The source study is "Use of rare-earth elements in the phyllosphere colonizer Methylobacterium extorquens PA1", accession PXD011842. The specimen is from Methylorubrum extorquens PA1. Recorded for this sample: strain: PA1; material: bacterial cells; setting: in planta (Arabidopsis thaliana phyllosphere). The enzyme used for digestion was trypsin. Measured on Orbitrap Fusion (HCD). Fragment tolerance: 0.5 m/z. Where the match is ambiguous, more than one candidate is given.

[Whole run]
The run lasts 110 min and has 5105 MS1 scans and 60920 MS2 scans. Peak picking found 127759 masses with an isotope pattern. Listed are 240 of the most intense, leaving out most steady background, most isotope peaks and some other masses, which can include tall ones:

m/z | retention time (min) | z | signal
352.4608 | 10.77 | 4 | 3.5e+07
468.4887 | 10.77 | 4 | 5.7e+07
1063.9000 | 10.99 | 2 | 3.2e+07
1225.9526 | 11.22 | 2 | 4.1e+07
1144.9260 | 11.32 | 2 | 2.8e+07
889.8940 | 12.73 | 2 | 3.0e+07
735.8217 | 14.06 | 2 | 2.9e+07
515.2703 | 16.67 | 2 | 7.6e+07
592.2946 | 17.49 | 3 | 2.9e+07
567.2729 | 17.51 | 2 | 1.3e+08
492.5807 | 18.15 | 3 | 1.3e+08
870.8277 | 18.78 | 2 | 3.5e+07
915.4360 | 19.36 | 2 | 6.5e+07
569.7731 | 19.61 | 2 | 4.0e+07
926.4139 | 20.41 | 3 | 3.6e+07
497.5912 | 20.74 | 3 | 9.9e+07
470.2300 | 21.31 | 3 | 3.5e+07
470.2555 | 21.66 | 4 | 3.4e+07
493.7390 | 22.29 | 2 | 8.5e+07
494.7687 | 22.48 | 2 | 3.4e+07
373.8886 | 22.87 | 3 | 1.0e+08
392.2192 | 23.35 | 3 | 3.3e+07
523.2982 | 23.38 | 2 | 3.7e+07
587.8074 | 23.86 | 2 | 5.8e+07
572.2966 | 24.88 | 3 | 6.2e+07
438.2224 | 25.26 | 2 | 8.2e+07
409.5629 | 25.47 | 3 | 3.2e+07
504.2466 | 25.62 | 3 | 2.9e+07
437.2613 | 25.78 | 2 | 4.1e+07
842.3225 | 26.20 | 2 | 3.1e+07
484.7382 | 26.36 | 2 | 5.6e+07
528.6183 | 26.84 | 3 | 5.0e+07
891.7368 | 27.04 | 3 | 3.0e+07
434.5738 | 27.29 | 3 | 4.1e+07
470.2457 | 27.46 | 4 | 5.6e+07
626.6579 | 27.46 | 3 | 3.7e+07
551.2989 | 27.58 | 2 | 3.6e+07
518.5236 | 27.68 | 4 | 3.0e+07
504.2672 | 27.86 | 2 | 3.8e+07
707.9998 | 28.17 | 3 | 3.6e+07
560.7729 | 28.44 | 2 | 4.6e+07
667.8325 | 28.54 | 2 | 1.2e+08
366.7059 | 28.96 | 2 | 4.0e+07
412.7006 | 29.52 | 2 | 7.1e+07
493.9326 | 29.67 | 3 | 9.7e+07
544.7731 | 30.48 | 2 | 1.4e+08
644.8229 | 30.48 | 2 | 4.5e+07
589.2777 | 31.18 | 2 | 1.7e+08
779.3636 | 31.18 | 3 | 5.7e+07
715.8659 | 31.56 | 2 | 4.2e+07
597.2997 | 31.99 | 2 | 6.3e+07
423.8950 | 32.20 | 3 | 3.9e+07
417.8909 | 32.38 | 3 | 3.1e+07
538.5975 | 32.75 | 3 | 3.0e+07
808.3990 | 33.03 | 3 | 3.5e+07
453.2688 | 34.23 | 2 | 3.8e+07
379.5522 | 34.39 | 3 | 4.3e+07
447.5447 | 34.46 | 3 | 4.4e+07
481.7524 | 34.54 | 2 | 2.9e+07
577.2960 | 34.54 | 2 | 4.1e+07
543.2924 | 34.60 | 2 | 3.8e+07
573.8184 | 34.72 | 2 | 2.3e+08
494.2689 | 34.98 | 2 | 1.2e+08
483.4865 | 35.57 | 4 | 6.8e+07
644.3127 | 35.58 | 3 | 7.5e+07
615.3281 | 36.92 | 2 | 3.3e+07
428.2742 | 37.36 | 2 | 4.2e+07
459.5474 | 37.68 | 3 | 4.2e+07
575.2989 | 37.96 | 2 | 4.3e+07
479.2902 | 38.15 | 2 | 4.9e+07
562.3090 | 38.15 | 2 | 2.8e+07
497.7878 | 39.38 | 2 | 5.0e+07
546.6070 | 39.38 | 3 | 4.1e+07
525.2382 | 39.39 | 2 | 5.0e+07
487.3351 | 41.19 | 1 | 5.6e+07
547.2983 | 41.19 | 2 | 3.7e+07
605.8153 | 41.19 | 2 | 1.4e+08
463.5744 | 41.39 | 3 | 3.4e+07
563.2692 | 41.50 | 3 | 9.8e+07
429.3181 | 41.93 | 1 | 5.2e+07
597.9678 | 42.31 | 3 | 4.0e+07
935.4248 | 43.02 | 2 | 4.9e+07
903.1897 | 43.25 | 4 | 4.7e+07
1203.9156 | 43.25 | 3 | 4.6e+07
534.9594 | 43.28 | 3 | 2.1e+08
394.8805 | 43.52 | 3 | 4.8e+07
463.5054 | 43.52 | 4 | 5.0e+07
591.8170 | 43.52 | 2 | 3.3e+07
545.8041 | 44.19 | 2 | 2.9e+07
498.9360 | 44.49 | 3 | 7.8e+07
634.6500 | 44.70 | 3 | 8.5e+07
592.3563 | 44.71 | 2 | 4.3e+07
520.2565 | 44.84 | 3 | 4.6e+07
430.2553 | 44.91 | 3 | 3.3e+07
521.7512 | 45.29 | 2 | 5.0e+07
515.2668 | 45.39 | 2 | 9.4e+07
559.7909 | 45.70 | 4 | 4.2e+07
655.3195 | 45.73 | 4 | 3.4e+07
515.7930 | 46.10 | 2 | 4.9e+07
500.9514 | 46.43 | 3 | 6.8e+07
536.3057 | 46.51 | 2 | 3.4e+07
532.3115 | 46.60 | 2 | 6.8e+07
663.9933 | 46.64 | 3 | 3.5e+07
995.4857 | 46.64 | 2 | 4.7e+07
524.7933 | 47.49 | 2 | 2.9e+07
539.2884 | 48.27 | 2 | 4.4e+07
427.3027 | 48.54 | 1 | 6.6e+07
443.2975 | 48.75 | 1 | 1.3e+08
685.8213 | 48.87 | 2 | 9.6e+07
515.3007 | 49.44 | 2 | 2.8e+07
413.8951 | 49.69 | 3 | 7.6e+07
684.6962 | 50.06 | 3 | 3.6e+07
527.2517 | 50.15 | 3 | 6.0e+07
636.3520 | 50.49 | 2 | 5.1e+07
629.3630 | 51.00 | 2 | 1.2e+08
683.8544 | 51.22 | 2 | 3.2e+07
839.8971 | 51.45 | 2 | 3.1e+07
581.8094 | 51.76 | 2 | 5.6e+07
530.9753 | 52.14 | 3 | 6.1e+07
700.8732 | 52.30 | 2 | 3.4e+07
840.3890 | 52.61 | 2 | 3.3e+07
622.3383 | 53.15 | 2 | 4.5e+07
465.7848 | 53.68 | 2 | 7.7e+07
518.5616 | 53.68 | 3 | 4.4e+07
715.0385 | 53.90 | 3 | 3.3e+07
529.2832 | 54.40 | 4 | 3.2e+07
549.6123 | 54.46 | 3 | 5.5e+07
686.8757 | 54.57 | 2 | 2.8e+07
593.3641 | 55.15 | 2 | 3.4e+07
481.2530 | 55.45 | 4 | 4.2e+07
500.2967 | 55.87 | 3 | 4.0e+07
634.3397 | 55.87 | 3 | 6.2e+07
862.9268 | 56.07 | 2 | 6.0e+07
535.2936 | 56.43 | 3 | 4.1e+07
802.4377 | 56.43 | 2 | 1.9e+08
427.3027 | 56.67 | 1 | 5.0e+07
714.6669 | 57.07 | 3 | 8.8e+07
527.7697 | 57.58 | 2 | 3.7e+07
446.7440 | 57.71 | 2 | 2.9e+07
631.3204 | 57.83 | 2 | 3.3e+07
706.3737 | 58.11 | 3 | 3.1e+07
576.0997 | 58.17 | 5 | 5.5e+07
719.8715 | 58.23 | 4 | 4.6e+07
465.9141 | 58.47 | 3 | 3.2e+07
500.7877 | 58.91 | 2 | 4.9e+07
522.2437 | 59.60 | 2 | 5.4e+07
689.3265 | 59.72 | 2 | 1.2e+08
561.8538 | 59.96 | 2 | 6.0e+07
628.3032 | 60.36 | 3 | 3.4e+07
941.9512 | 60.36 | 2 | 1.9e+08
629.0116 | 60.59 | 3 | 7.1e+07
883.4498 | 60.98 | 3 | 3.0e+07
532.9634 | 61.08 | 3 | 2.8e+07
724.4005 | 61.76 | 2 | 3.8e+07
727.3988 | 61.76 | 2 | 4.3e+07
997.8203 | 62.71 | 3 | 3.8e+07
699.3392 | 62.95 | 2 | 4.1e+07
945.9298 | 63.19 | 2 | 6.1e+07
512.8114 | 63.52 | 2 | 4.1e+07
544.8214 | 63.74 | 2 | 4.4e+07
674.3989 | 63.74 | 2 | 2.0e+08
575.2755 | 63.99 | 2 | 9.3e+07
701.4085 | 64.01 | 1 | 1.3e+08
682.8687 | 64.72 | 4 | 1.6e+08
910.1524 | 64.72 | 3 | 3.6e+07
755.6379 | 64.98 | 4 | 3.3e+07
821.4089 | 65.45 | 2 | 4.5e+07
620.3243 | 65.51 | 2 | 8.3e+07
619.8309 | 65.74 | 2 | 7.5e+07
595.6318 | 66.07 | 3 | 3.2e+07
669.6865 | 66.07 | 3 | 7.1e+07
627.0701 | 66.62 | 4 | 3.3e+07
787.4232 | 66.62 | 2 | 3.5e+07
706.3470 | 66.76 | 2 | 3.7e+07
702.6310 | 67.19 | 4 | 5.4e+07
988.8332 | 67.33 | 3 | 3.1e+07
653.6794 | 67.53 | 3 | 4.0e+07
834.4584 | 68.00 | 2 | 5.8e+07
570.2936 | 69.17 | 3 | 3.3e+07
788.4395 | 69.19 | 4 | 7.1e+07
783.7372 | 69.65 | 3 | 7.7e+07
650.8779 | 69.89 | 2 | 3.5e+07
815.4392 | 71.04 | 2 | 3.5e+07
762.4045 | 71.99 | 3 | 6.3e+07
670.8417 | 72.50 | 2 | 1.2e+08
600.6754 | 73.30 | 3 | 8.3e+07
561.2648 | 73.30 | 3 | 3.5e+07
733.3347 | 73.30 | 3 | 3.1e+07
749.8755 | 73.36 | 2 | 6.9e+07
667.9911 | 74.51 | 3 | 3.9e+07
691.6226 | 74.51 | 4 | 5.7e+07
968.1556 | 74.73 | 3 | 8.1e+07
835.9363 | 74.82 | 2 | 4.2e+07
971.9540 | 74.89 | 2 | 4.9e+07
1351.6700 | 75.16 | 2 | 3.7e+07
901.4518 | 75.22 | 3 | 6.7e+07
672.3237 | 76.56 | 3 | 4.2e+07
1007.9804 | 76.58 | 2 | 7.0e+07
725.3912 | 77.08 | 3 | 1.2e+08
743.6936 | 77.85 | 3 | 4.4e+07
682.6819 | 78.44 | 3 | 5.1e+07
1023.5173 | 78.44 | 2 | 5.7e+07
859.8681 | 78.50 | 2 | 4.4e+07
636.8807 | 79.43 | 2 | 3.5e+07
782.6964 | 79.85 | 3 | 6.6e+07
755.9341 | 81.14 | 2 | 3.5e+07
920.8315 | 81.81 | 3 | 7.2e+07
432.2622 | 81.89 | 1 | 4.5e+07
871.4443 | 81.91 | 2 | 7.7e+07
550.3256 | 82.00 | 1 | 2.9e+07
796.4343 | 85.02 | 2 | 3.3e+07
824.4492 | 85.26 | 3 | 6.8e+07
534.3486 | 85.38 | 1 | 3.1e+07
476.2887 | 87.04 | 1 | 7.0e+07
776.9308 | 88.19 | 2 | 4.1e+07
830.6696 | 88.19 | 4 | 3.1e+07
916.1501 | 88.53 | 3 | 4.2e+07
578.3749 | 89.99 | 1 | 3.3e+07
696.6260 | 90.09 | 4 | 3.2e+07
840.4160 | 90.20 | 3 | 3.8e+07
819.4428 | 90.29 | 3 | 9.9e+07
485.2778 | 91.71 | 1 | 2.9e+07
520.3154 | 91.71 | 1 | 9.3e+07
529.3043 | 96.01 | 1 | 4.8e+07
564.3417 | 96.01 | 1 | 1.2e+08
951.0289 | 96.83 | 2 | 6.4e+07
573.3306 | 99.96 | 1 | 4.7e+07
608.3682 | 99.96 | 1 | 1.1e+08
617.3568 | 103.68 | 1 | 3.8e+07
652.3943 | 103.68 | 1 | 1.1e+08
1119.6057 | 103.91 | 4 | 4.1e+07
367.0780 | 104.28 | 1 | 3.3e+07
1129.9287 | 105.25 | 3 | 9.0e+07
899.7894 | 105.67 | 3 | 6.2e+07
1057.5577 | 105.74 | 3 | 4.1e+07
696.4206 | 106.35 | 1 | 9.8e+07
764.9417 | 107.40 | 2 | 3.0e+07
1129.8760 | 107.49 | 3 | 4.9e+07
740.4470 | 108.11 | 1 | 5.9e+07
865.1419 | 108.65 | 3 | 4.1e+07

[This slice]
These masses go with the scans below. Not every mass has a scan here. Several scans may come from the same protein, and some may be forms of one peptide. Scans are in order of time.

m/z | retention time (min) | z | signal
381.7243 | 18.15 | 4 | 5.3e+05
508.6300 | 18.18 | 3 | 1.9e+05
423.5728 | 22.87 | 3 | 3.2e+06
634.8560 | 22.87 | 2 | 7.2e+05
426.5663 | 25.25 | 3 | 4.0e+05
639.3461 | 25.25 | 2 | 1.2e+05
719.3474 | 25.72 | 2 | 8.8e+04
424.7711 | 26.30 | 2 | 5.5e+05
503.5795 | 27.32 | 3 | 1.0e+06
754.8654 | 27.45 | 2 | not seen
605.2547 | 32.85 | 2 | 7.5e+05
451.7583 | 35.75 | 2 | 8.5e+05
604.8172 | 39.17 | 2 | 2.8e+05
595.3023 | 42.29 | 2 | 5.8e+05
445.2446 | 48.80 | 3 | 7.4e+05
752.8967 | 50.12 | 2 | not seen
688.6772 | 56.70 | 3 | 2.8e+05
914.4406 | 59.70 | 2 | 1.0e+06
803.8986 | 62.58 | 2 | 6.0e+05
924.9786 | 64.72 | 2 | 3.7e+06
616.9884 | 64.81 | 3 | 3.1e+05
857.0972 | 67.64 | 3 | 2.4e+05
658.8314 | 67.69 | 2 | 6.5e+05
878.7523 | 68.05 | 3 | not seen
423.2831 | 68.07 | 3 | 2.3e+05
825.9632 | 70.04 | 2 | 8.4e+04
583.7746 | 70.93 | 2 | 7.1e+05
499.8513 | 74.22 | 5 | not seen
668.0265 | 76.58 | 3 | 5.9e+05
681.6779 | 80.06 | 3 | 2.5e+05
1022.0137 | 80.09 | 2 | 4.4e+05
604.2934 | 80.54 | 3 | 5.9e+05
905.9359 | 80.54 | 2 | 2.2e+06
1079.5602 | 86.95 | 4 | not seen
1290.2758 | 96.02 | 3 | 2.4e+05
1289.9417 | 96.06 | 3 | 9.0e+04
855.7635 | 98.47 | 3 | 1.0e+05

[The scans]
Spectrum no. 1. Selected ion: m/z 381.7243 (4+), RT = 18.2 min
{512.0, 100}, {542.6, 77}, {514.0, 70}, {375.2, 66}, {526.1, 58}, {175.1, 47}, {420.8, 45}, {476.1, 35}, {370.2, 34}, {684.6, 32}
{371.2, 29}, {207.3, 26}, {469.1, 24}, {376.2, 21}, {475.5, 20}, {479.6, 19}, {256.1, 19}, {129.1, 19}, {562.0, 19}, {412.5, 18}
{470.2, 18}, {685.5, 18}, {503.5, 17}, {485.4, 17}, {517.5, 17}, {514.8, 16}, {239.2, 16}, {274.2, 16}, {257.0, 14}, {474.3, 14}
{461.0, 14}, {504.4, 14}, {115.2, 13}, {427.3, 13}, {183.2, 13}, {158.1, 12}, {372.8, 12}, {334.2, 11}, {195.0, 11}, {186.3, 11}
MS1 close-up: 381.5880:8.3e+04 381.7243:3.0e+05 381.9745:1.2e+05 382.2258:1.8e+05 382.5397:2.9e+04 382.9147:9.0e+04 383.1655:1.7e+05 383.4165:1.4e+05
Top candidate: VRNAGGERPLVTVR 99%
Peak annotations:
158.1  y1-NH3+
175.1  y1+
256.1  b2+
274.2  y2+
370.2  b3+
375.2  y3+
376.2  y3+ M+1
420.8  y7++ or b8++
474.3  y4+
485.4  y8++
514.0  y9++
526.1  b10++
542.6  y10++
684.6  y6+
685.5  y6+ M+1

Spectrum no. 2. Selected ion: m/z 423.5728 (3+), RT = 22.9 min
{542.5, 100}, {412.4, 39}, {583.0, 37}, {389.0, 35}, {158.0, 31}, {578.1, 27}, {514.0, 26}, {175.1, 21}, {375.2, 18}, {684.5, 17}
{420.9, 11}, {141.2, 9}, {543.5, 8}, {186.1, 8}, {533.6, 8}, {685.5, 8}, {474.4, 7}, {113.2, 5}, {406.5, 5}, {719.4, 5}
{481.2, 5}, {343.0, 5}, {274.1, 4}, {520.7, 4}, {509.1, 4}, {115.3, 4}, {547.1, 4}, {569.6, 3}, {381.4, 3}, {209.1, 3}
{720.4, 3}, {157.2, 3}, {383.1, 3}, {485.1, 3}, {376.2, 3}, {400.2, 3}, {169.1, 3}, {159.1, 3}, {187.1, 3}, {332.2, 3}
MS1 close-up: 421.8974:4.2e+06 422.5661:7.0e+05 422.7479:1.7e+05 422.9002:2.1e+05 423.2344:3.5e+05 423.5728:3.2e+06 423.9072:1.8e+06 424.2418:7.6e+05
Against scan 1, the neutral mass is about 255.17 Da lighter. Recurring here: scan 1's y1+, y2+, y3+, y4+, y6+, y9++ and y10++.
Top candidate: NAGGERPLVTVR 99%
Peak annotations:
157.2  y1-H2O+
158.0  a2+
169.1  b2-NH3+
175.1  y1+
186.1  b2+
274.1  y2+
375.2  y3+
376.2  y3+ M+1
420.9  y7++
474.4  y4+
514.0  y9++
542.5  y10++
578.1  y11++
684.5  y6+
685.5  y6+ M+1

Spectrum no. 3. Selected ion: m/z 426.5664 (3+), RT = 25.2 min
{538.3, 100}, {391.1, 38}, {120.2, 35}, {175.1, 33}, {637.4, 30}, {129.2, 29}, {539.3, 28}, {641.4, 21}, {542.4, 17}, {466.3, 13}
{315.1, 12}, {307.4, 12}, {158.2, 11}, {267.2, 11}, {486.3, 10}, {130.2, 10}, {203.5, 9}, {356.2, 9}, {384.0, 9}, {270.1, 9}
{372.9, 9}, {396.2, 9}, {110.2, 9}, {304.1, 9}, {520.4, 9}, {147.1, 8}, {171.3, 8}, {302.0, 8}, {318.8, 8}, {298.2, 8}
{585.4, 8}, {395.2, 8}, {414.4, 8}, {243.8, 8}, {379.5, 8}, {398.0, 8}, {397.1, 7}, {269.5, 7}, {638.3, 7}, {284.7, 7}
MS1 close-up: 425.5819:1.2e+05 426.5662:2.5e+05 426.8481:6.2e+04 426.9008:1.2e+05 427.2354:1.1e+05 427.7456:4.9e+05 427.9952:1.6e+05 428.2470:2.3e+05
Top candidate: VKQGEVVFSER 99%
Peak annotations:
120.2  immonium F
175.1  y1+
304.1  y2+
356.2  b3+
391.1  y3+
395.2  b4-H2O+
396.2  b4-NH3+
538.3  y4+
539.3  y4+ M+1
542.4  b5+
637.4  y5+
638.3  y5+ M+1
641.4  b6+

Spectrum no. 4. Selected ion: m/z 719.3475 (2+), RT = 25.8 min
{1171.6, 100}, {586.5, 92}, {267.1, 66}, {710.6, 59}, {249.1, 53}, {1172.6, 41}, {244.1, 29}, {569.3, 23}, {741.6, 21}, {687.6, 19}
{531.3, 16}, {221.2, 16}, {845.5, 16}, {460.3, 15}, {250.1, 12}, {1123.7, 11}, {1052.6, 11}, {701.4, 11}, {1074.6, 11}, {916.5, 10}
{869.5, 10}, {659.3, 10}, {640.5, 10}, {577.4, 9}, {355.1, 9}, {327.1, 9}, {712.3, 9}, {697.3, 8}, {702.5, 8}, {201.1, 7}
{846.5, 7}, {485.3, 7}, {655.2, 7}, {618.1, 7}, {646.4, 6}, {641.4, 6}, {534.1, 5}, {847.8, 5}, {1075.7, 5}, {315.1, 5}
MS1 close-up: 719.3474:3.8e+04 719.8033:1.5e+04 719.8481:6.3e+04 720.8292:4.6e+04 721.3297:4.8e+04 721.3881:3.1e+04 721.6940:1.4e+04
Top candidate: EHPGTAWQAPTSR 99%
Peak annotations:
244.1  y2-H2O+
249.1  b2-H2O+
267.1  b2+
460.3  y4+
531.3  y5+
577.4  y11-H2O++
586.5  y11++
659.3  y6+
710.6  prec-H2O++
845.5  y7+
846.5  y7+ M+1
916.5  y8+
1074.6  y10+
1075.7  y10+ M+1
1171.6  y11+
1172.6  y11+ M+1

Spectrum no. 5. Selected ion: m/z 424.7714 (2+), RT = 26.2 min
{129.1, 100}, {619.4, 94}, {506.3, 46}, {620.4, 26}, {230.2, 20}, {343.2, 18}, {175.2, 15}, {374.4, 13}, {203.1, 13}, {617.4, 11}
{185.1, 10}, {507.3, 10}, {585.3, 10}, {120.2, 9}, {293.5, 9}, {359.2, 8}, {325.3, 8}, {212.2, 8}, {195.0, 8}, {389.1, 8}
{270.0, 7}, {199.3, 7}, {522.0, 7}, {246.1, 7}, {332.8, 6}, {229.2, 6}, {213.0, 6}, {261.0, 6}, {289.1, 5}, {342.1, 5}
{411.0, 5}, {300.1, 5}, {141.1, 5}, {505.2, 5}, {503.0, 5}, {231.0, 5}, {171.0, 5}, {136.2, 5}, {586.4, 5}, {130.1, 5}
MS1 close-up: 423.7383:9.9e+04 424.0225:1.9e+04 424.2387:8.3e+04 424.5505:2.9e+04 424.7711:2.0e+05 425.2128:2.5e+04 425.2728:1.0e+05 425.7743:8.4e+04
Top candidate: TKLFIAR 99%
Peak annotations:
120.2  immonium F
175.2  y1+
212.2  b2-H2O+
229.2  y2-NH3+
230.2  b2+
246.1  y2+
325.3  b3-H2O+
343.2  b3+
359.2  y3+
374.4  y6++
506.3  y4+
507.3  y4+ M+1
585.3  b5-H2O+
619.4  y5+
620.4  y5+ M+1

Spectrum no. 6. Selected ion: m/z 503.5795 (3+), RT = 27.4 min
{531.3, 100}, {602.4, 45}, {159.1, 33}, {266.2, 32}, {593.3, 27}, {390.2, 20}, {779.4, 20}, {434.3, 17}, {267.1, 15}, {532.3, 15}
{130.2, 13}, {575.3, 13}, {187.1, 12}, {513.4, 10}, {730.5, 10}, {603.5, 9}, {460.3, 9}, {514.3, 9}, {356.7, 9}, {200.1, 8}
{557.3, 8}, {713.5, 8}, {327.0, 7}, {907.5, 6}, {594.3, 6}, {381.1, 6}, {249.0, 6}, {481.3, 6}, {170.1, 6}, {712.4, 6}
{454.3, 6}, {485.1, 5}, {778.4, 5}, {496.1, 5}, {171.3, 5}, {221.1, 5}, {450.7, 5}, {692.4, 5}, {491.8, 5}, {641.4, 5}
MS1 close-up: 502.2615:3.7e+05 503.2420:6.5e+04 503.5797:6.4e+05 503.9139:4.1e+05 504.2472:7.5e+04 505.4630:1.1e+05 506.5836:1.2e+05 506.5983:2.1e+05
Against scan 4, the neutral mass is about 71.04 Da heavier. Shifted by that mass: that scan's y4+ to 531.3 (y5+ here), y5+ to 602.4 (y6+ here), y6+ to 730.5 (y7+ here).
Top candidate: EHPGTAWQAPTSRA 90%
Peak annotations:
159.1  immonium W
266.2  y5++
356.7  y7-H2O++
390.2  b7++
434.3  y4+
454.3  b8++
513.4  y5-H2O+
531.3  y5+
532.3  y5+ M+1
575.3  b6-H2O+
593.3  b6+
594.3  b6+ M+1
602.4  y6+
603.5  y6+ M+1
713.5  y7-NH3+
730.5  y7+
779.4  b7+
907.5  b8+

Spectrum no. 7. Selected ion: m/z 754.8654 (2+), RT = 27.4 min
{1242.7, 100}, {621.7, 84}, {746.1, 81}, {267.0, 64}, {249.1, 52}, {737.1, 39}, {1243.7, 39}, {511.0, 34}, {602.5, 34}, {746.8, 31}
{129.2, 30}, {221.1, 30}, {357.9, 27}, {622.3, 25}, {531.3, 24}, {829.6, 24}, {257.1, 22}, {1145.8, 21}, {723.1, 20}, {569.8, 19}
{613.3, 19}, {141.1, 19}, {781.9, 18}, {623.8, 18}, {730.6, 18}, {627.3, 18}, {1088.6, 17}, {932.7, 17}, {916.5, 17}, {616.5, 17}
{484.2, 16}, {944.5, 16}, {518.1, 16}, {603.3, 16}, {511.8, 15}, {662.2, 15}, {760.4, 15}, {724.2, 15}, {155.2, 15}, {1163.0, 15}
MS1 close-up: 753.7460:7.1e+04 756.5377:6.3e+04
The same neutral mass as scan 6, in a different charge state and at about the same time. Shared peaks include that scan's y5+, y6+ and y7+.
Top candidate: EHPGTAWQAPTSRA 99%
Peak annotations:
249.1  b2-H2O+
267.0  b2+
531.3  y5+
602.5  y6+
603.3  y6+ M+1
730.6  y7+
746.1  prec-H2O++
746.8  prec-NH3++
916.5  y8+
1088.6  y10+
1145.8  y11+
1242.7  y12+
1243.7  y12+ M+1

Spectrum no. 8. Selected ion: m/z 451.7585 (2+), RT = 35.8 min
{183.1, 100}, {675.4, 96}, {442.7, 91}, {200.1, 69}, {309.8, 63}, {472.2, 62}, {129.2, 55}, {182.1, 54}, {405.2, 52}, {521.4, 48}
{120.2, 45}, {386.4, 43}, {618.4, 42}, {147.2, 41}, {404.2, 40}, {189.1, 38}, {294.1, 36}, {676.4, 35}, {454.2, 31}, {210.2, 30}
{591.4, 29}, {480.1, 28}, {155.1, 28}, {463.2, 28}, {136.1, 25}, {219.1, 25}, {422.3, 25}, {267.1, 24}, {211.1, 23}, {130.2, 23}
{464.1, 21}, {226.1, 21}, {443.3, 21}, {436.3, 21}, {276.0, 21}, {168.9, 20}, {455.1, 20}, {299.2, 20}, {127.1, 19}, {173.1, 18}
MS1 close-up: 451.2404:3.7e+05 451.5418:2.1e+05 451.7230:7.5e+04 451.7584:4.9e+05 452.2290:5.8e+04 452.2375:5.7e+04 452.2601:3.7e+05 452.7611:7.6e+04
Top candidate: QVGPVQFK 99%
Peak annotations:
120.2  immonium F
129.2  y1-H2O+
147.2  y1+
200.1  a2+
210.2  b2-H2O+
267.1  b3-H2O+
294.1  y2+
309.8  y5++
422.3  y3+
442.7  prec-H2O++
521.4  y4+
591.4  b6-H2O+
618.4  y5+
675.4  y6+
676.4  y6+ M+1

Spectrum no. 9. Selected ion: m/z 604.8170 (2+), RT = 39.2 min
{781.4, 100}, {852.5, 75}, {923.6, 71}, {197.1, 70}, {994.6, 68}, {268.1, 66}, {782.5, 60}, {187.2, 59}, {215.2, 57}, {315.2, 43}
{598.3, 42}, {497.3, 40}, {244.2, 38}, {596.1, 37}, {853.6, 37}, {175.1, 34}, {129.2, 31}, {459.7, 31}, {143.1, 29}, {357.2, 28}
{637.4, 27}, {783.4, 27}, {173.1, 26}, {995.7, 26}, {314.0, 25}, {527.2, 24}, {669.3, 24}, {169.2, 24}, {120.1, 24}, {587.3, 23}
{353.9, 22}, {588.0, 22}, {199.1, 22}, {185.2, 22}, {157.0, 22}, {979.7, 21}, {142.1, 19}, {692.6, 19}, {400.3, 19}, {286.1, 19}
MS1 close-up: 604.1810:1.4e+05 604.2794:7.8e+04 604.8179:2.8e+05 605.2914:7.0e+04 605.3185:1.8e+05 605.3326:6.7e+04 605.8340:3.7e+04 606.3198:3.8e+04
Top candidate: ITAAAGSTFVDR 99%
Peak annotations:
120.1  immonium F
175.1  y1+
187.2  a2+
215.2  b2+
353.9  y6-H2O++
357.2  b4+
400.3  a5+
596.1  prec-H2O++
637.4  y5+
781.4  y7+
782.5  y7+ M+1
852.5  y8+
853.6  y8+ M+1
923.6  y9+
994.6  y10+
995.7  y10+ M+1

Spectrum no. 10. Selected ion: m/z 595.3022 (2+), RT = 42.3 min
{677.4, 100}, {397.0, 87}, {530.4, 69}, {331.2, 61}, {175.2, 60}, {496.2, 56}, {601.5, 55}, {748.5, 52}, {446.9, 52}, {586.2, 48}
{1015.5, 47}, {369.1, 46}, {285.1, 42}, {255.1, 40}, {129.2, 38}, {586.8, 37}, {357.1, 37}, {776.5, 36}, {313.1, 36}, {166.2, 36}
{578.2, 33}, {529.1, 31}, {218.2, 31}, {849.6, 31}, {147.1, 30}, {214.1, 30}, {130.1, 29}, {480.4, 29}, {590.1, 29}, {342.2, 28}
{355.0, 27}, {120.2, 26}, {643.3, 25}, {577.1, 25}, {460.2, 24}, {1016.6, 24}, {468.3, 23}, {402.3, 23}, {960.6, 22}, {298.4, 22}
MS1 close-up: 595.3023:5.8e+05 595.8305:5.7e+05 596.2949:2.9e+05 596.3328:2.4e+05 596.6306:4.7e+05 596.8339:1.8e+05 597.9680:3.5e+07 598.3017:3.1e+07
Top candidate: [Gln->pyro-Glu]-QGEVVFSERR 95%
Peak annotations:
120.2  immonium F
175.2  y1+
313.1  y2-H2O+
331.2  y2+
446.9  y7++
460.2  y3+
468.3  a5+
496.2  b5+
586.2  prec-H2O++
643.3  b6+
1015.5  b9+
1016.6  b9+ M+1

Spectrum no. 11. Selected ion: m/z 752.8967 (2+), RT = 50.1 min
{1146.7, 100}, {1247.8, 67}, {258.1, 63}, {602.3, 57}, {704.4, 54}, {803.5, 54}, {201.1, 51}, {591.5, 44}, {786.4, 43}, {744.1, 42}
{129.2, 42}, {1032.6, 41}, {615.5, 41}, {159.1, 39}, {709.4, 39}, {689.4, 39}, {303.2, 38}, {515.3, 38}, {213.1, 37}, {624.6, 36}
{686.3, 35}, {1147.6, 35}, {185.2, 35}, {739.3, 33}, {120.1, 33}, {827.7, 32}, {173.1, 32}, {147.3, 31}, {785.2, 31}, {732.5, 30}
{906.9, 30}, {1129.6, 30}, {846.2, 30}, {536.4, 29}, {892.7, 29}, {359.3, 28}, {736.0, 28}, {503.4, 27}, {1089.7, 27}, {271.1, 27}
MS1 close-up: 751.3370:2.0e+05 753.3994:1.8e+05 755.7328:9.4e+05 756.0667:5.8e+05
Top candidate: SAVTGGTQVLSDEIK 99%
Peak annotations:
129.2  y1-H2O+
147.3  y1+
159.1  b2+
258.1  b3+
359.3  b4+
536.4  y10-H2O++
591.5  y5+
624.6  y12++
704.4  y6+
709.4  y14++
744.1  prec-H2O++
803.5  y7+
1032.6  y9+
1089.7  y10+
1129.6  y11-NH3+
1146.7  y11+
1147.6  y11+ M+1
1247.8  y12+

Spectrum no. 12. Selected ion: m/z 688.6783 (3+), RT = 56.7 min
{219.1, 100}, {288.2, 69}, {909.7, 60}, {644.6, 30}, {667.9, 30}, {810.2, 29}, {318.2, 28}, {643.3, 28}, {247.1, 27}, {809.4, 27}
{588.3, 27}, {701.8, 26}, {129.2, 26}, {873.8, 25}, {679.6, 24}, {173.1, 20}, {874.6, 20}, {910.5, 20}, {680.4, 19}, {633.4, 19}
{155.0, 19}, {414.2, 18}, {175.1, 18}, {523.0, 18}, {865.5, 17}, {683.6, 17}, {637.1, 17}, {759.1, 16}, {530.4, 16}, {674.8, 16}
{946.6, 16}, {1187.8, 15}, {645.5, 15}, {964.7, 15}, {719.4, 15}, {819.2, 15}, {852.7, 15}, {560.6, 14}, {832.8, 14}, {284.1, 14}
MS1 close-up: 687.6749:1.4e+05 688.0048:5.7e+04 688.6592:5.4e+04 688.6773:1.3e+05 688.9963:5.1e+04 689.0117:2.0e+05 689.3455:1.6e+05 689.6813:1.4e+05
Top candidate: M[Oxidation]VAETDLTEIEVEKGDLR 99%
Peak annotations:
175.1  y1+
219.1  a2+
247.1  b2+
288.2  y2+
318.2  b3+
560.6  b10++
588.3  y5+
701.8  y12++
759.1  y13++
809.4  y14++
873.8  y15++
909.7  y16++

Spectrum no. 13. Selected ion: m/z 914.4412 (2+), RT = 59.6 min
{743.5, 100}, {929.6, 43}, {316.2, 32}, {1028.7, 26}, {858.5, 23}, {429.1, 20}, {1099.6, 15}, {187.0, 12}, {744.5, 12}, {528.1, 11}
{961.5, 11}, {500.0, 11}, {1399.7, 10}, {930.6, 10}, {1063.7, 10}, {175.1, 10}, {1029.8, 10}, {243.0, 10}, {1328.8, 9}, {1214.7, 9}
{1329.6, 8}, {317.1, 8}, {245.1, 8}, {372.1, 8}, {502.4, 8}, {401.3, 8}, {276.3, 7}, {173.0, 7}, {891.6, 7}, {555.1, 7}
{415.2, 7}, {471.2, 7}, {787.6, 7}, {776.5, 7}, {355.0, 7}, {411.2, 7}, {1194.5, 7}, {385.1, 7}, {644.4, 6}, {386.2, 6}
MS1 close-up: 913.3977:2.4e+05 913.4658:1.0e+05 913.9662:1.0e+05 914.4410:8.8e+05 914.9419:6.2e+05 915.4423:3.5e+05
Top candidate: ADEIANDAVADPAGELTR 99%
Peak annotations:
175.1  y1+
187.0  b2+
276.3  y2+
316.2  b3+
401.3  a4+
411.2  b4-H2O+
429.1  b4+
743.5  y7+
744.5  y7+ M+1
858.5  y8+
929.6  y9+
930.6  y9+ M+1
1028.7  y10+
1029.8  y10+ M+1
1099.6  y11+
1214.7  y12+
1328.8  y13+
1329.6  y13+ M+1
1399.7  y14+

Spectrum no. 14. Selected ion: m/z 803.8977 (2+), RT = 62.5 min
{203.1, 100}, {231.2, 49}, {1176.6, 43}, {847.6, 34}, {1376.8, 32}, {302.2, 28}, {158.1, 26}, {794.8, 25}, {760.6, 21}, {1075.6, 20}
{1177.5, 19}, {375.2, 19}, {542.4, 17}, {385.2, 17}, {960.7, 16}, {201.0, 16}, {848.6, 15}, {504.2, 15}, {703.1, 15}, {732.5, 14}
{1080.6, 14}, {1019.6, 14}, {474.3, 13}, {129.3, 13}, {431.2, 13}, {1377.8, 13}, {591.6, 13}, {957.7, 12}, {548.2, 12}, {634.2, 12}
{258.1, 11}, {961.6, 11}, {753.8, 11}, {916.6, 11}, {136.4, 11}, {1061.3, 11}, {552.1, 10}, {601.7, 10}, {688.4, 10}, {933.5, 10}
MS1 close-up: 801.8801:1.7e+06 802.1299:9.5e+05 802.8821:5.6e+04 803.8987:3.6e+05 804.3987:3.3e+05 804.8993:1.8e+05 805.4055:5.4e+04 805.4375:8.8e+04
Top candidate: MVAETDLTEIEVEK 99%
Peak annotations:
203.1  a2+
231.2  b2+
258.1  y2-H2O+
302.2  b3+
375.2  y3+
431.2  b4+
504.2  y4+
760.6  b7+
794.8  prec-H2O++
847.6  y7+
848.6  y7+ M+1
960.7  y8+
961.6  y8+ M+1
1075.6  y9+
1176.6  y10+
1177.5  y10+ M+1
1376.8  y12+
1377.8  y12+ M+1

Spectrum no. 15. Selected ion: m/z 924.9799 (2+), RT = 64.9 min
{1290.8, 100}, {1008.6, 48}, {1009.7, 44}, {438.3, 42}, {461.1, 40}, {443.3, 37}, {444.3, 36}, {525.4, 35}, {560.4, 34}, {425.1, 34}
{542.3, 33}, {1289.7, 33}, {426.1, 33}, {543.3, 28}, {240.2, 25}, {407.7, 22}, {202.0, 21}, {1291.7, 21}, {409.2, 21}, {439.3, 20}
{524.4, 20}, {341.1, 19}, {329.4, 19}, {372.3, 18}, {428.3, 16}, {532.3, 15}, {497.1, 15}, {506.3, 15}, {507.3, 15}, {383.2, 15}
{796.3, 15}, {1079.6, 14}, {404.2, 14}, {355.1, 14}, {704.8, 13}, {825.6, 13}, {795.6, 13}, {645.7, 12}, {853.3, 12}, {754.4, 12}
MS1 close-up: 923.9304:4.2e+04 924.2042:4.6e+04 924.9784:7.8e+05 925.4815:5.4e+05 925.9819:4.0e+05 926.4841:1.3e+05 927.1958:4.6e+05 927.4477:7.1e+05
Top candidate: NSTSAVPLAPWGTEPPPK 90%
Peak annotations:
202.0  b2+
341.1  y3+
372.3  b4-H2O+
438.3  y4+
443.3  b5-H2O+
461.1  b5+
532.3  a6+
542.3  b6-H2O+
560.4  b6+
645.7  y12++
1008.6  y9+
1079.6  y10+
1289.7  y12+

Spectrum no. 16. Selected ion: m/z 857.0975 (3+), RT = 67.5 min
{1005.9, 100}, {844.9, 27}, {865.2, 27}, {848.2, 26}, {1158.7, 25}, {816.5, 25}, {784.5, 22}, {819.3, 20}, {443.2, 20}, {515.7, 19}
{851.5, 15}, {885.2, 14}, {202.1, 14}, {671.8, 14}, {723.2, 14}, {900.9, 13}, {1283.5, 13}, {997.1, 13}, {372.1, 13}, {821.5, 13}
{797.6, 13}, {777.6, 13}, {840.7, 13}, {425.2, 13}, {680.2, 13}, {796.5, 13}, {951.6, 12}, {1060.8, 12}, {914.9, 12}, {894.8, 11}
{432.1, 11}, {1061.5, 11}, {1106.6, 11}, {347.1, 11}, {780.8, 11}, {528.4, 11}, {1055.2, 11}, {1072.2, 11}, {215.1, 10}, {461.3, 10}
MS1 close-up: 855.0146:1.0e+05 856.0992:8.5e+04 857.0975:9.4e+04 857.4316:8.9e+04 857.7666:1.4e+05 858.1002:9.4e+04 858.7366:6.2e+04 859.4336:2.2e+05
Against scan 15, the neutral mass is about 720.33 Da heavier. The peaks in common include scan 15's b2+ and b5+. Shifted by that mass, divided by the ion's charge: scan 15's y4+ to 1158.7 (y10+ here), y12++ to 1005.9 (y18++ here).
Top candidate: NSTSAVPLAPWGTEPPPKC[Carbamidomethyl]ADFVK 90%
Peak annotations:
202.1  b2+
372.1  b4-H2O+
443.2  b5-H2O+
461.3  b5+
816.5  y14++
819.3  y23+++
851.5  prec-H2O+++
865.2  y15++
900.9  y16++
1005.9  y18++
1055.2  y19++
1106.6  b11-H2O+
1158.7  y10+

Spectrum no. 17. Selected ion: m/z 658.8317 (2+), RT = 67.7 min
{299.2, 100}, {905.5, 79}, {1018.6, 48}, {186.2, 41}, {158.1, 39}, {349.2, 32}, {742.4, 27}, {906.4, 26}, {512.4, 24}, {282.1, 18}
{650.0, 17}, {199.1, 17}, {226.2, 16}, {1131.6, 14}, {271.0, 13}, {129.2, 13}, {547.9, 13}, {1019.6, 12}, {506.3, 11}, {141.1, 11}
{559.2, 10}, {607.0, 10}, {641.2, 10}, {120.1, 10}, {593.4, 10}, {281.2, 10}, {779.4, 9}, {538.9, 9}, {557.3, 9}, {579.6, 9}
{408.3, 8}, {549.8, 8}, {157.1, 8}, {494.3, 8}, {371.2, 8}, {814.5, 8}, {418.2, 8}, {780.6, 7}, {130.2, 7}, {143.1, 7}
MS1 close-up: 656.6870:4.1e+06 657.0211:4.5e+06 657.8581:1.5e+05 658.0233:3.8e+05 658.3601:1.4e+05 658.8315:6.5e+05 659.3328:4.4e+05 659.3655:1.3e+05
Top candidate: NALIYMVYSDK 99%
Peak annotations:
129.2  y1-H2O+
158.1  a2+
186.2  b2+
281.2  b3-H2O+
282.1  b3-NH3+
299.2  b3+
349.2  y3+
494.3  y4-H2O+
512.4  y4+
557.3  b5-H2O+ or y9-H2O++
650.0  prec-H2O++
742.4  y6+
905.5  y7+
906.4  y7+ M+1
1018.6  y8+
1019.6  y8+ M+1
1131.6  y9+

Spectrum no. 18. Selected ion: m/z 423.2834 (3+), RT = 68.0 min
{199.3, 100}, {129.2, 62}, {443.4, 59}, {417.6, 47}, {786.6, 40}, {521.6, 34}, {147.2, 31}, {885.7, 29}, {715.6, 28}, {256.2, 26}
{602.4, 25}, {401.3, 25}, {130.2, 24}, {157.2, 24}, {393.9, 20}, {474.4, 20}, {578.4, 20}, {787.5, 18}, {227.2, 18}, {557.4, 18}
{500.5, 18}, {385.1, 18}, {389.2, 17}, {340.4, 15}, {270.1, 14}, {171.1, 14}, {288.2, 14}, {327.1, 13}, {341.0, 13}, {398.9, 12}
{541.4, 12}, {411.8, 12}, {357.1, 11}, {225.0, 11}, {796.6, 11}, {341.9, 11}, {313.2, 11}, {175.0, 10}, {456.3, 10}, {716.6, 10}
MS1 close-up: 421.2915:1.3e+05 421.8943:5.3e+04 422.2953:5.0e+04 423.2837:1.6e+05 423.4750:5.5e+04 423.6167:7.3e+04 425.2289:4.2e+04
Top candidate: LLGVVALKDIVK 99%
Peak annotations:
129.2  y1-H2O+
147.2  y1+
199.3  a2+
227.2  b2+
256.2  a3+
393.9  y7++
417.6  prec-H2O+++
443.4  y8++
456.3  y4-H2O+
474.4  y4+
521.6  y10++
602.4  y5+
715.6  y6+
716.6  y6+ M+1
786.6  y7+
787.5  y7+ M+1
885.7  y8+

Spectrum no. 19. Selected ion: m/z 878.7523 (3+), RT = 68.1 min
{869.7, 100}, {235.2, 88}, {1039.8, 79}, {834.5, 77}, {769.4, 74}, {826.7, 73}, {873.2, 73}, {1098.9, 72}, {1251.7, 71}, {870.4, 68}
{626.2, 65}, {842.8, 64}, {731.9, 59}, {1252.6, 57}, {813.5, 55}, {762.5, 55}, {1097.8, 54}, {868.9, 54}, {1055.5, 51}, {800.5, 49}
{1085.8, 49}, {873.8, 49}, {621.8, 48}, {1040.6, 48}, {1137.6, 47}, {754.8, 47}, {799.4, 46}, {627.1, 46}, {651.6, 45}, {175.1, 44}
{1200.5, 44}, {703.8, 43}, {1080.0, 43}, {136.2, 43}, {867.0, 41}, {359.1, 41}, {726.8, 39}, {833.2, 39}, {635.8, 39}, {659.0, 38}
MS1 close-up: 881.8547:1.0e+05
Top candidate: no reliable match

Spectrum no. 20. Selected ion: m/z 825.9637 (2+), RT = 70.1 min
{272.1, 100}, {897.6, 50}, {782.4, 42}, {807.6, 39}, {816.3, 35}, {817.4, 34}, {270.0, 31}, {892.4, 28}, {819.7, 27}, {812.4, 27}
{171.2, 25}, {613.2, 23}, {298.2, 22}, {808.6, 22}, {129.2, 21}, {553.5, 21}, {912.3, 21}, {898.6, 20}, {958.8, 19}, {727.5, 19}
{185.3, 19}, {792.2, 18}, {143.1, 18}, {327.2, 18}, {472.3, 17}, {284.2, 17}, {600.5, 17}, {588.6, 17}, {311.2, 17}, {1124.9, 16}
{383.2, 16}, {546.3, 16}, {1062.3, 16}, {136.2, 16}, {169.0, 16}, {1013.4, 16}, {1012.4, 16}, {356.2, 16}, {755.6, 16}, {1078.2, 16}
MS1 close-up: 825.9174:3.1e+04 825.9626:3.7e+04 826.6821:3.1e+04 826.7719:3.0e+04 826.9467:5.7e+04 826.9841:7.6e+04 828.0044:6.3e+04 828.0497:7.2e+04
Top candidate: AVVEGANIGIVQIDPR 90%
Peak annotations:
143.1  a2+
171.2  b2+
270.0  b3+
272.1  y2+
727.5  y6+
897.6  y8+
898.6  y8+ M+1
1124.9  y10+

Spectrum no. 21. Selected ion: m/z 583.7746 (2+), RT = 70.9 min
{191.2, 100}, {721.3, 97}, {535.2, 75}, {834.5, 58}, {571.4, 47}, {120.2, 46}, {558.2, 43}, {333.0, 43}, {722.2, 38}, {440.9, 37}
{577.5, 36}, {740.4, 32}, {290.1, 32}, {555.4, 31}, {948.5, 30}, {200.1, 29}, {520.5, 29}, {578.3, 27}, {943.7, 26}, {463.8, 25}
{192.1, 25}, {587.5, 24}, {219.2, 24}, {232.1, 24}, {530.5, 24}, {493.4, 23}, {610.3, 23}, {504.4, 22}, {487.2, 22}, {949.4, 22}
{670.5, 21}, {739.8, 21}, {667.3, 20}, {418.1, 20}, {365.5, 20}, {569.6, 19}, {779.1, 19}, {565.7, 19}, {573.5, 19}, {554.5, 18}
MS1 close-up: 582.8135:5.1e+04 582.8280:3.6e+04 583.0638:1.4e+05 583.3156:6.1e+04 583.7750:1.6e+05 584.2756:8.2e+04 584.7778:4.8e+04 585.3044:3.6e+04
Top candidate: AFNLWNMDR 99%
Peak annotations:
120.2  immonium F
191.2  a2+
219.2  b2+
290.1  y2+
333.0  b3+
535.2  y4+
721.3  y5+
722.2  y5+ M+1
834.5  y6+
948.5  y7+
949.4  y7+ M+1

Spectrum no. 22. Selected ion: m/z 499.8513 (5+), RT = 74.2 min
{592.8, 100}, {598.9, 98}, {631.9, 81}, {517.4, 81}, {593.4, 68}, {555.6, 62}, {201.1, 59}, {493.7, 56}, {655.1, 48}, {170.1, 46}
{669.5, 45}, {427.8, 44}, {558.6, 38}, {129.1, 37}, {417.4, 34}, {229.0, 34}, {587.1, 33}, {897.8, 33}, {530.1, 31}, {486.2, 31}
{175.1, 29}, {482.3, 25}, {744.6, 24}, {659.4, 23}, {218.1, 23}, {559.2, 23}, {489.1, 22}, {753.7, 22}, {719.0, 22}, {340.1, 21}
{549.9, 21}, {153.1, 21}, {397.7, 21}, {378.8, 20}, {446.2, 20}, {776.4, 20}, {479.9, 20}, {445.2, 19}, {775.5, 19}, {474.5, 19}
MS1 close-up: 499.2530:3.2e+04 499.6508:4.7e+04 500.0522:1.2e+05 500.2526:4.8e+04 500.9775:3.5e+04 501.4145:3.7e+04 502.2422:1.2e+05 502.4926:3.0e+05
Top candidate: not identified

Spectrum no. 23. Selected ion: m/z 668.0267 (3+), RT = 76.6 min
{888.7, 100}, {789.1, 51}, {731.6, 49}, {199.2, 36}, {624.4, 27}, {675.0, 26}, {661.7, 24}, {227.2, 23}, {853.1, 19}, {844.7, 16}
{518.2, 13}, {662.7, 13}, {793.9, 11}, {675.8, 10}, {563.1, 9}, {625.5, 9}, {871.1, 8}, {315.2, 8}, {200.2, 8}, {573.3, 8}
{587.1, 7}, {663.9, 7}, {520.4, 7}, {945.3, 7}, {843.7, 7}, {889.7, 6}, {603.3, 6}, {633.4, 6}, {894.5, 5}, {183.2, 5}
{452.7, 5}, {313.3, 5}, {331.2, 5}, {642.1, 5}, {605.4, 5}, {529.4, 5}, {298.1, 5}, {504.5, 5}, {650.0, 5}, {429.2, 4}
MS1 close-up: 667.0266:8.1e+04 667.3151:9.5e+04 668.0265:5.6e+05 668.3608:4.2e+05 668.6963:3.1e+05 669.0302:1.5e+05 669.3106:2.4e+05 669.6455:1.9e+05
Top candidate: ILAQDITPDYLADLERR 99%
Peak annotations:
199.2  a2+
227.2  b2+
298.1  b3+
331.2  y2+
518.2  y8++
563.1  y14-H2O+++
573.3  y4+
624.4  y10++
675.0  y11++
731.6  y12++
789.1  y13++
853.1  y14++
888.7  y15++
945.3  y16++

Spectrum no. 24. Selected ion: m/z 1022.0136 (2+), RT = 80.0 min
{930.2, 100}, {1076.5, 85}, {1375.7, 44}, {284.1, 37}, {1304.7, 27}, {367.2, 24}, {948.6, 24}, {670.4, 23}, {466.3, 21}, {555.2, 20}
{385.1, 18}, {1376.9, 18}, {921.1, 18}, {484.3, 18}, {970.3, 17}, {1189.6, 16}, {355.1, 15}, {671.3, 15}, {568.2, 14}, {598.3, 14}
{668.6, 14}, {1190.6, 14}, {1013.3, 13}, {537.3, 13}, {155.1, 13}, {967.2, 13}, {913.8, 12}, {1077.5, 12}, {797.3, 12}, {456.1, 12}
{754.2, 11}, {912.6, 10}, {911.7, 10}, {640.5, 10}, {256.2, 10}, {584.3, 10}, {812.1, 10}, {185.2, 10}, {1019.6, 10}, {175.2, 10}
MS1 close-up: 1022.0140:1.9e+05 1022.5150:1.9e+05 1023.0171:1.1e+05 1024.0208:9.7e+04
Top candidate: IAPGETVADIGAGSGYYVFR 90%
Peak annotations:
175.2  y1+
185.2  b2+
584.3  y4+
640.5  a7+
668.6  b7+
921.1  y18-H2O++
930.2  y18++
948.6  y8+
1013.3  prec-H2O++
1019.6  y9+
1076.5  y10+
1077.5  y10+ M+1
1189.6  y11+
1190.6  y11+ M+1
1304.7  y12+
1375.7  y13+
1376.9  y13+ M+1

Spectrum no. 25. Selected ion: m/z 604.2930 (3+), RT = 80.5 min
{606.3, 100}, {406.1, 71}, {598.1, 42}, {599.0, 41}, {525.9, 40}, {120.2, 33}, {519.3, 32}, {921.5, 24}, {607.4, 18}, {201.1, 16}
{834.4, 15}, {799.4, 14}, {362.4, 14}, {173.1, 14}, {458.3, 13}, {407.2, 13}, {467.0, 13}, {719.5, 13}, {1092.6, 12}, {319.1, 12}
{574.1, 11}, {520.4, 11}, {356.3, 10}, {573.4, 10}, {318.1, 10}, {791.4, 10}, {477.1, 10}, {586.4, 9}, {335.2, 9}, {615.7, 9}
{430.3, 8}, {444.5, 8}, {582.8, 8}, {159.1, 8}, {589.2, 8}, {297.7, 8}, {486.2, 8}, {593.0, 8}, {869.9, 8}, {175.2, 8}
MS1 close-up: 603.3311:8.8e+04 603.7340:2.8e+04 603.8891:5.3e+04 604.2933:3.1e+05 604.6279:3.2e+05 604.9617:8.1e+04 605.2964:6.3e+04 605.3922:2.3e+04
Top candidate: GTFGLAEDVSDISLAC[Carbamidomethyl]R 99%
Peak annotations:
120.2  immonium F
159.1  b2+
175.2  y1+
318.1  y2-NH3+
335.2  y2+
406.1  y3+
407.2  y3+ M+1
458.3  b5-H2O+
519.3  y4+
520.4  y4+ M+1
589.2  y5-NH3+
606.3  y5+
607.4  y5+ M+1
719.5  y6+
791.4  b8+
834.4  y7+
921.5  y8+
1092.6  b11+

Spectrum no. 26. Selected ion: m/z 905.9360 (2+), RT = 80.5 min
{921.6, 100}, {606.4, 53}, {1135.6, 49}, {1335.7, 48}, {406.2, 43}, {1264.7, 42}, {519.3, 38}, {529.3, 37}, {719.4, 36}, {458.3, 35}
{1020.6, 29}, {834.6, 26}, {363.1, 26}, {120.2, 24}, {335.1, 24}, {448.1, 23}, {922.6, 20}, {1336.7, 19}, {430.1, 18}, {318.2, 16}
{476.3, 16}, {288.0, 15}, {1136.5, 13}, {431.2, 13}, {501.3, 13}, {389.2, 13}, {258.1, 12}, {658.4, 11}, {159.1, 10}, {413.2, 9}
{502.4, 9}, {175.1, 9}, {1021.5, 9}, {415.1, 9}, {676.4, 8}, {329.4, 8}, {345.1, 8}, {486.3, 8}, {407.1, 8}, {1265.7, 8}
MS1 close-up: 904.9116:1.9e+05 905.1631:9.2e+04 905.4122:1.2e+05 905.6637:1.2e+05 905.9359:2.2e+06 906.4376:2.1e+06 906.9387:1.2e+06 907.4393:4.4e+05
Same neutral mass as scan 25, at another charge and at about the same time. Recurring here: that scan's y1+, y2+, y3+, y4+, y5+, y6+, y7+ and y8+.
Top candidate: GTFGLAEDVSDISLAC[Carbamidomethyl]R 99%
Peak annotations:
120.2  immonium F
159.1  b2+
175.1  y1+
288.0  b3-H2O+
318.2  y2-NH3+
335.1  y2+
345.1  b4-H2O+
389.2  y3-NH3+
406.2  y3+
407.1  y3+ M+1
458.3  b5-H2O+
476.3  b5+
501.3  y4-H2O+
519.3  y4+
529.3  b6-H2O+
606.4  y5+
658.4  b7-H2O+
676.4  b7+
719.4  y6+
834.6  y7+
921.6  y8+
922.6  y8+ M+1
1020.6  y9+
1021.5  y9+ M+1
1135.6  y10+
1136.5  y10+ M+1
1264.7  y11+
1265.7  y11+ M+1
1335.7  y12+
1336.7  y12+ M+1

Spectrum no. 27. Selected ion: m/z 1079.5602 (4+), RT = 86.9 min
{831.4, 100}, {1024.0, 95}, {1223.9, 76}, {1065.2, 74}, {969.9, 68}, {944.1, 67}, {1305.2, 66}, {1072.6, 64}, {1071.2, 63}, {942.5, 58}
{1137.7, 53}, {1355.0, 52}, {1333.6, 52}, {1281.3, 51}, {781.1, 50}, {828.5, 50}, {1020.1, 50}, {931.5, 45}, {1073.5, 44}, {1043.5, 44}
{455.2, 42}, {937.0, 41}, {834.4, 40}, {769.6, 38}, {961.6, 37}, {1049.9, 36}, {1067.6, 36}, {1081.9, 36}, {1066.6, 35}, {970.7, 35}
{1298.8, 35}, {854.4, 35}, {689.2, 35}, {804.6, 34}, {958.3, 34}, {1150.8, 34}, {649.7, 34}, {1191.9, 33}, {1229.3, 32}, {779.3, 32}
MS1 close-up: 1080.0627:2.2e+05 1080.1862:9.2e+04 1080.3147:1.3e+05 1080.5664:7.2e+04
Top candidate: STVWRPLTPNDKLVVYGIDDPAVAGIAC[Carbamidomethyl]WYTQPEKGGIK 60%
Peak annotations:
804.6  b14++
1024.0  y19++
1223.9  y23++
1229.3  b33+++ or y34+++
1305.2  y24++ or b24++
1355.0  y25++

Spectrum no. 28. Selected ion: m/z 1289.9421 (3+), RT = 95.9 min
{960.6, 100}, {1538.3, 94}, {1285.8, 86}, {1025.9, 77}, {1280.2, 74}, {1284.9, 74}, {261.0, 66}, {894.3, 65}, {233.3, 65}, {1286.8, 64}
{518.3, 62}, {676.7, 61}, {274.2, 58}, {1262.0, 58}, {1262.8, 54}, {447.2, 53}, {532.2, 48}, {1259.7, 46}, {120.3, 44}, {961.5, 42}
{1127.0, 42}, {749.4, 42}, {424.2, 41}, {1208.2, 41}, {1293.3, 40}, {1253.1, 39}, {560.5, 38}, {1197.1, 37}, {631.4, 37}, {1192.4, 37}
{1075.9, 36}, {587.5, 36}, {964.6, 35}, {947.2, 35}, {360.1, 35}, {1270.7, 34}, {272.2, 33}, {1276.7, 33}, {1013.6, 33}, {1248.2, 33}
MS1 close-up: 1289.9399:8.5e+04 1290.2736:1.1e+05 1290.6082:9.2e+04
Top candidate: LFVEAAYPEDEIVEITEPGEWVSDSDTGTKNGDVR 90%
Peak annotations:
120.3  immonium F
233.3  a2+
261.0  b2+
274.2  y2+
360.1  b3+
560.5  y5+ or b5+
631.4  b6+
947.2  y9+
960.6  y18++
1075.9  y20++

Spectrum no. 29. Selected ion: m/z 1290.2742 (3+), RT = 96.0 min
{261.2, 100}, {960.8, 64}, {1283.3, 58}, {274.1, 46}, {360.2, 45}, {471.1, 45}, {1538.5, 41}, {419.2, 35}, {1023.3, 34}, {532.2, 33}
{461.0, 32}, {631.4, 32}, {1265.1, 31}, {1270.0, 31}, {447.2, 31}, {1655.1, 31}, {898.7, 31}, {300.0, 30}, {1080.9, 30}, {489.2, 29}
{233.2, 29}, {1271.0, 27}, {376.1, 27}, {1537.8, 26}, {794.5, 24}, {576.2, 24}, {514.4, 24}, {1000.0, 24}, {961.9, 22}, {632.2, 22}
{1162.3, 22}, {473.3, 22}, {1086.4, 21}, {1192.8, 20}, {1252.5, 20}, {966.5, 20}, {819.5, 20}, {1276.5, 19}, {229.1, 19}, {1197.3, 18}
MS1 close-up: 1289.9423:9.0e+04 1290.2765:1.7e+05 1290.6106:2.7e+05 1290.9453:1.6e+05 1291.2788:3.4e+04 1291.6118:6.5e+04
Relative to scan 28, this peptide measures about 1.00 Da heavier. The peaks in common include that scan's b2+, b3+, b6+, y2+ and y18++.
Top candidate: LFVEAAYPEDEIVEITEPGEWVSDSDTGTKN[Deamidated]GDVR 70%
Peak annotations:
233.2  a2+
261.2  b2+
274.1  y2+
360.2  b3+
489.2  b4+
532.2  y10++
576.2  y11++
631.4  b6+
794.5  b7+
819.5  y15++
960.8  y18++
1023.3  b18++
1197.3  y22++
1252.5  y34+++
1538.5  y28++
1655.1  y30++ or b30++

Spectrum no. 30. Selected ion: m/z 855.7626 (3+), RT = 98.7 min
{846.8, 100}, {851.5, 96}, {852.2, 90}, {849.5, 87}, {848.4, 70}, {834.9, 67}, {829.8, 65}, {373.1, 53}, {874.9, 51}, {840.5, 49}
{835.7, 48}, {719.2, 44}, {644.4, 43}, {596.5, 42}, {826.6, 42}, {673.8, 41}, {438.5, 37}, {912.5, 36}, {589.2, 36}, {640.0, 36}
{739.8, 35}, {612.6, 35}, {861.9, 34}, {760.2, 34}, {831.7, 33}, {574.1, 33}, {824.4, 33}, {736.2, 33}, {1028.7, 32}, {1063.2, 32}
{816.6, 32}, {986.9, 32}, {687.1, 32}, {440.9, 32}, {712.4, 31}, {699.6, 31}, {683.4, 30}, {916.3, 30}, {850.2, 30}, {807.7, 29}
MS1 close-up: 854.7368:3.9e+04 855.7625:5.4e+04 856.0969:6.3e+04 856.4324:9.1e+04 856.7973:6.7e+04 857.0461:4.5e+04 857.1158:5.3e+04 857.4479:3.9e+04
Top candidate: LVVYGIDDPAVAGIAC[Carbamidomethyl]WYTQPEK 60%
Peak annotations:
373.1  y3+
712.4  y12++
807.7  b16++
850.2  prec-H2O+++

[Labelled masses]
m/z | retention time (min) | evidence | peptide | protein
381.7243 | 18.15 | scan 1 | VRNAGGERPLVTVR | Uncharacterized protein (A0A1S1PB00)
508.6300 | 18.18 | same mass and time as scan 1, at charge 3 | VRNAGGERPLVTVR | Uncharacterized protein (A0A1S1PB00)
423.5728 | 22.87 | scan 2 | NAGGERPLVTVR | Uncharacterized protein (A0A1S1PB00)
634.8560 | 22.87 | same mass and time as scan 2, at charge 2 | NAGGERPLVTVR | Uncharacterized protein (A0A1S1PB00)
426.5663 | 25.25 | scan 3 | VKQGEVVFSER | CreA family protein (A0A2N9AI80)
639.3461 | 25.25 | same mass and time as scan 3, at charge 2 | VKQGEVVFSER | CreA family protein (A0A2N9AI80)
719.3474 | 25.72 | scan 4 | EHPGTAWQAPTSR | Uncharacterized protein (A0A1S1PB00)
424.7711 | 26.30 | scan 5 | TKLFIAR | Uncharacterized protein (A0A1S1PB00)
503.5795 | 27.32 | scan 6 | EHPGTAWQAPTSRA | Uncharacterized protein (A0A1S1PB00)
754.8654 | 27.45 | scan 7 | EHPGTAWQAPTSRA | Uncharacterized protein (A0A1S1PB00)
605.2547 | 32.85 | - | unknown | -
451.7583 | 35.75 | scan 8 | QVGPVQFK | CreA family protein (A0A2N9AI80)
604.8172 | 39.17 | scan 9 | ITAAAGSTFVDR | kdpB
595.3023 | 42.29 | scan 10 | [Gln->pyro-Glu]-QGEVVFSERR | CreA family protein (A0A2N9AI80)
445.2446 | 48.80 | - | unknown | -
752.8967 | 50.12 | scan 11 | SAVTGGTQVLSDEIK | kdpB
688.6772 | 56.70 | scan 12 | M[Oxidation]VAETDLTEIEVEKGDLR | accB
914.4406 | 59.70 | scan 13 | ADEIANDAVADPAGELTR | DUF465 domain-containing protein (A0A2N9ATD1)
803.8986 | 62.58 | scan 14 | MVAETDLTEIEVEK | accB
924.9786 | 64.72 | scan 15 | NSTSAVPLAPWGTEPPPK | CreA family protein (A0A2N9AI80)
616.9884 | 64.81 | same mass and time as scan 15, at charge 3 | NSTSAVPLAPWGTEPPPK | CreA family protein (A0A2N9AI80)
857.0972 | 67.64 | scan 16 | NSTSAVPLAPWGTEPPPKC[Carbamidomethyl]ADFVK | CreA family protein (A0A2N9AI80)
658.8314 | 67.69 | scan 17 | NALIYMVYSDK | CreA family protein (A0A2N9AI80)
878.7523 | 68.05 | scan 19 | unknown | -
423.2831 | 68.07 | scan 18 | LLGVVALKDIVK | kdpB
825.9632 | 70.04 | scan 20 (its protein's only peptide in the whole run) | AVVEGANIGIVQIDPR | Blue-light-activated histidine kinase (A0A2N9ALG0) (rests on one peptide)
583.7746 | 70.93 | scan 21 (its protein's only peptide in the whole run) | AFNLWNMDR | Ammonium transporter (A0AAX3WL15) (rests on one peptide)
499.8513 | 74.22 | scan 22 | unknown | -
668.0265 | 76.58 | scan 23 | ILAQDITPDYLADLERR | Methyltransferase type 11 (A0A1S1P0P1)
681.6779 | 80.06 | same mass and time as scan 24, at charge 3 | IAPGETVADIGAGSGYYVFR | Methyltransferase type 11 (A0A1S1P0P1)
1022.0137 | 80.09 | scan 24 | IAPGETVADIGAGSGYYVFR | Methyltransferase type 11 (A0A1S1P0P1)
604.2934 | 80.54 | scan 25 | GTFGLAEDVSDISLAC[Carbamidomethyl]R | CreA family protein (A0A2N9AI80)
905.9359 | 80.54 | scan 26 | GTFGLAEDVSDISLAC[Carbamidomethyl]R | CreA family protein (A0A2N9AI80)
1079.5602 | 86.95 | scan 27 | STVWRPLTPNDKLVVYGIDDPAVAGIAC[Carbamidomethyl]WYTQPEKGGIK (uncertain) | CreA family protein (A0A2N9AI80), if the peptide is right
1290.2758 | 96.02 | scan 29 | LFVEAAYPEDEIVEITEPGEWVSDSDTGTKN[Deamidated]GDVR (uncertain) | Uncharacterized protein (A0A1S1PB00), if the peptide is right
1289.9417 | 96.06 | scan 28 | LFVEAAYPEDEIVEITEPGEWVSDSDTGTKNGDVR | Uncharacterized protein (A0A1S1PB00)
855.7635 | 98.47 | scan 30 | LVVYGIDDPAVAGIAC[Carbamidomethyl]WYTQPEK (uncertain) | CreA family protein (A0A2N9AI80), if the peptide is right

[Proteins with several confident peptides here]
- Scans 1, 2, 4, 5, 6, 7 and 28: 6 peptides of Uncharacterized protein (BK022_03240, A0A1S1PB00, Methylorubrum extorquens). These scans cover residues 2-22 and 31-79 of its 79 residues. Scan 29 may belong here too.
- Scans 3, 8, 10, 15, 16, 17, 25 and 26: 7 peptides of CreA family protein (TK0001_0454, A0A2N9AI80, Methylorubrum extorquens). These scans cover residues 87-111, 114-125, 143-153 and 161-184 of its 184 residues. Scans 27 and 30 may belong here too.
- Scans 9, 11 and 18: 3 peptides of Potassium-transporting ATPase ATP-binding subunit (kdpB, B7L1N1, Methylorubrum extorquens). These scans cover residues 171-185, 188-199 and 453-464 of its 696 residues.
- Scans 12 and 14: 2 peptides of Biotin carboxyl carrier protein of acetyl-CoA carboxylase (accB, A0AAX3WHY1, Methylorubrum extorquens). These scans cover residues 18-35 of its 156 residues.
- Scans 23 and 24: 2 peptides of Methyltransferase type 11 (BK022_25255, A0A1S1P0P1, Methylorubrum extorquens). These scans cover residues 67-86 and 97-113 of its 243 residues.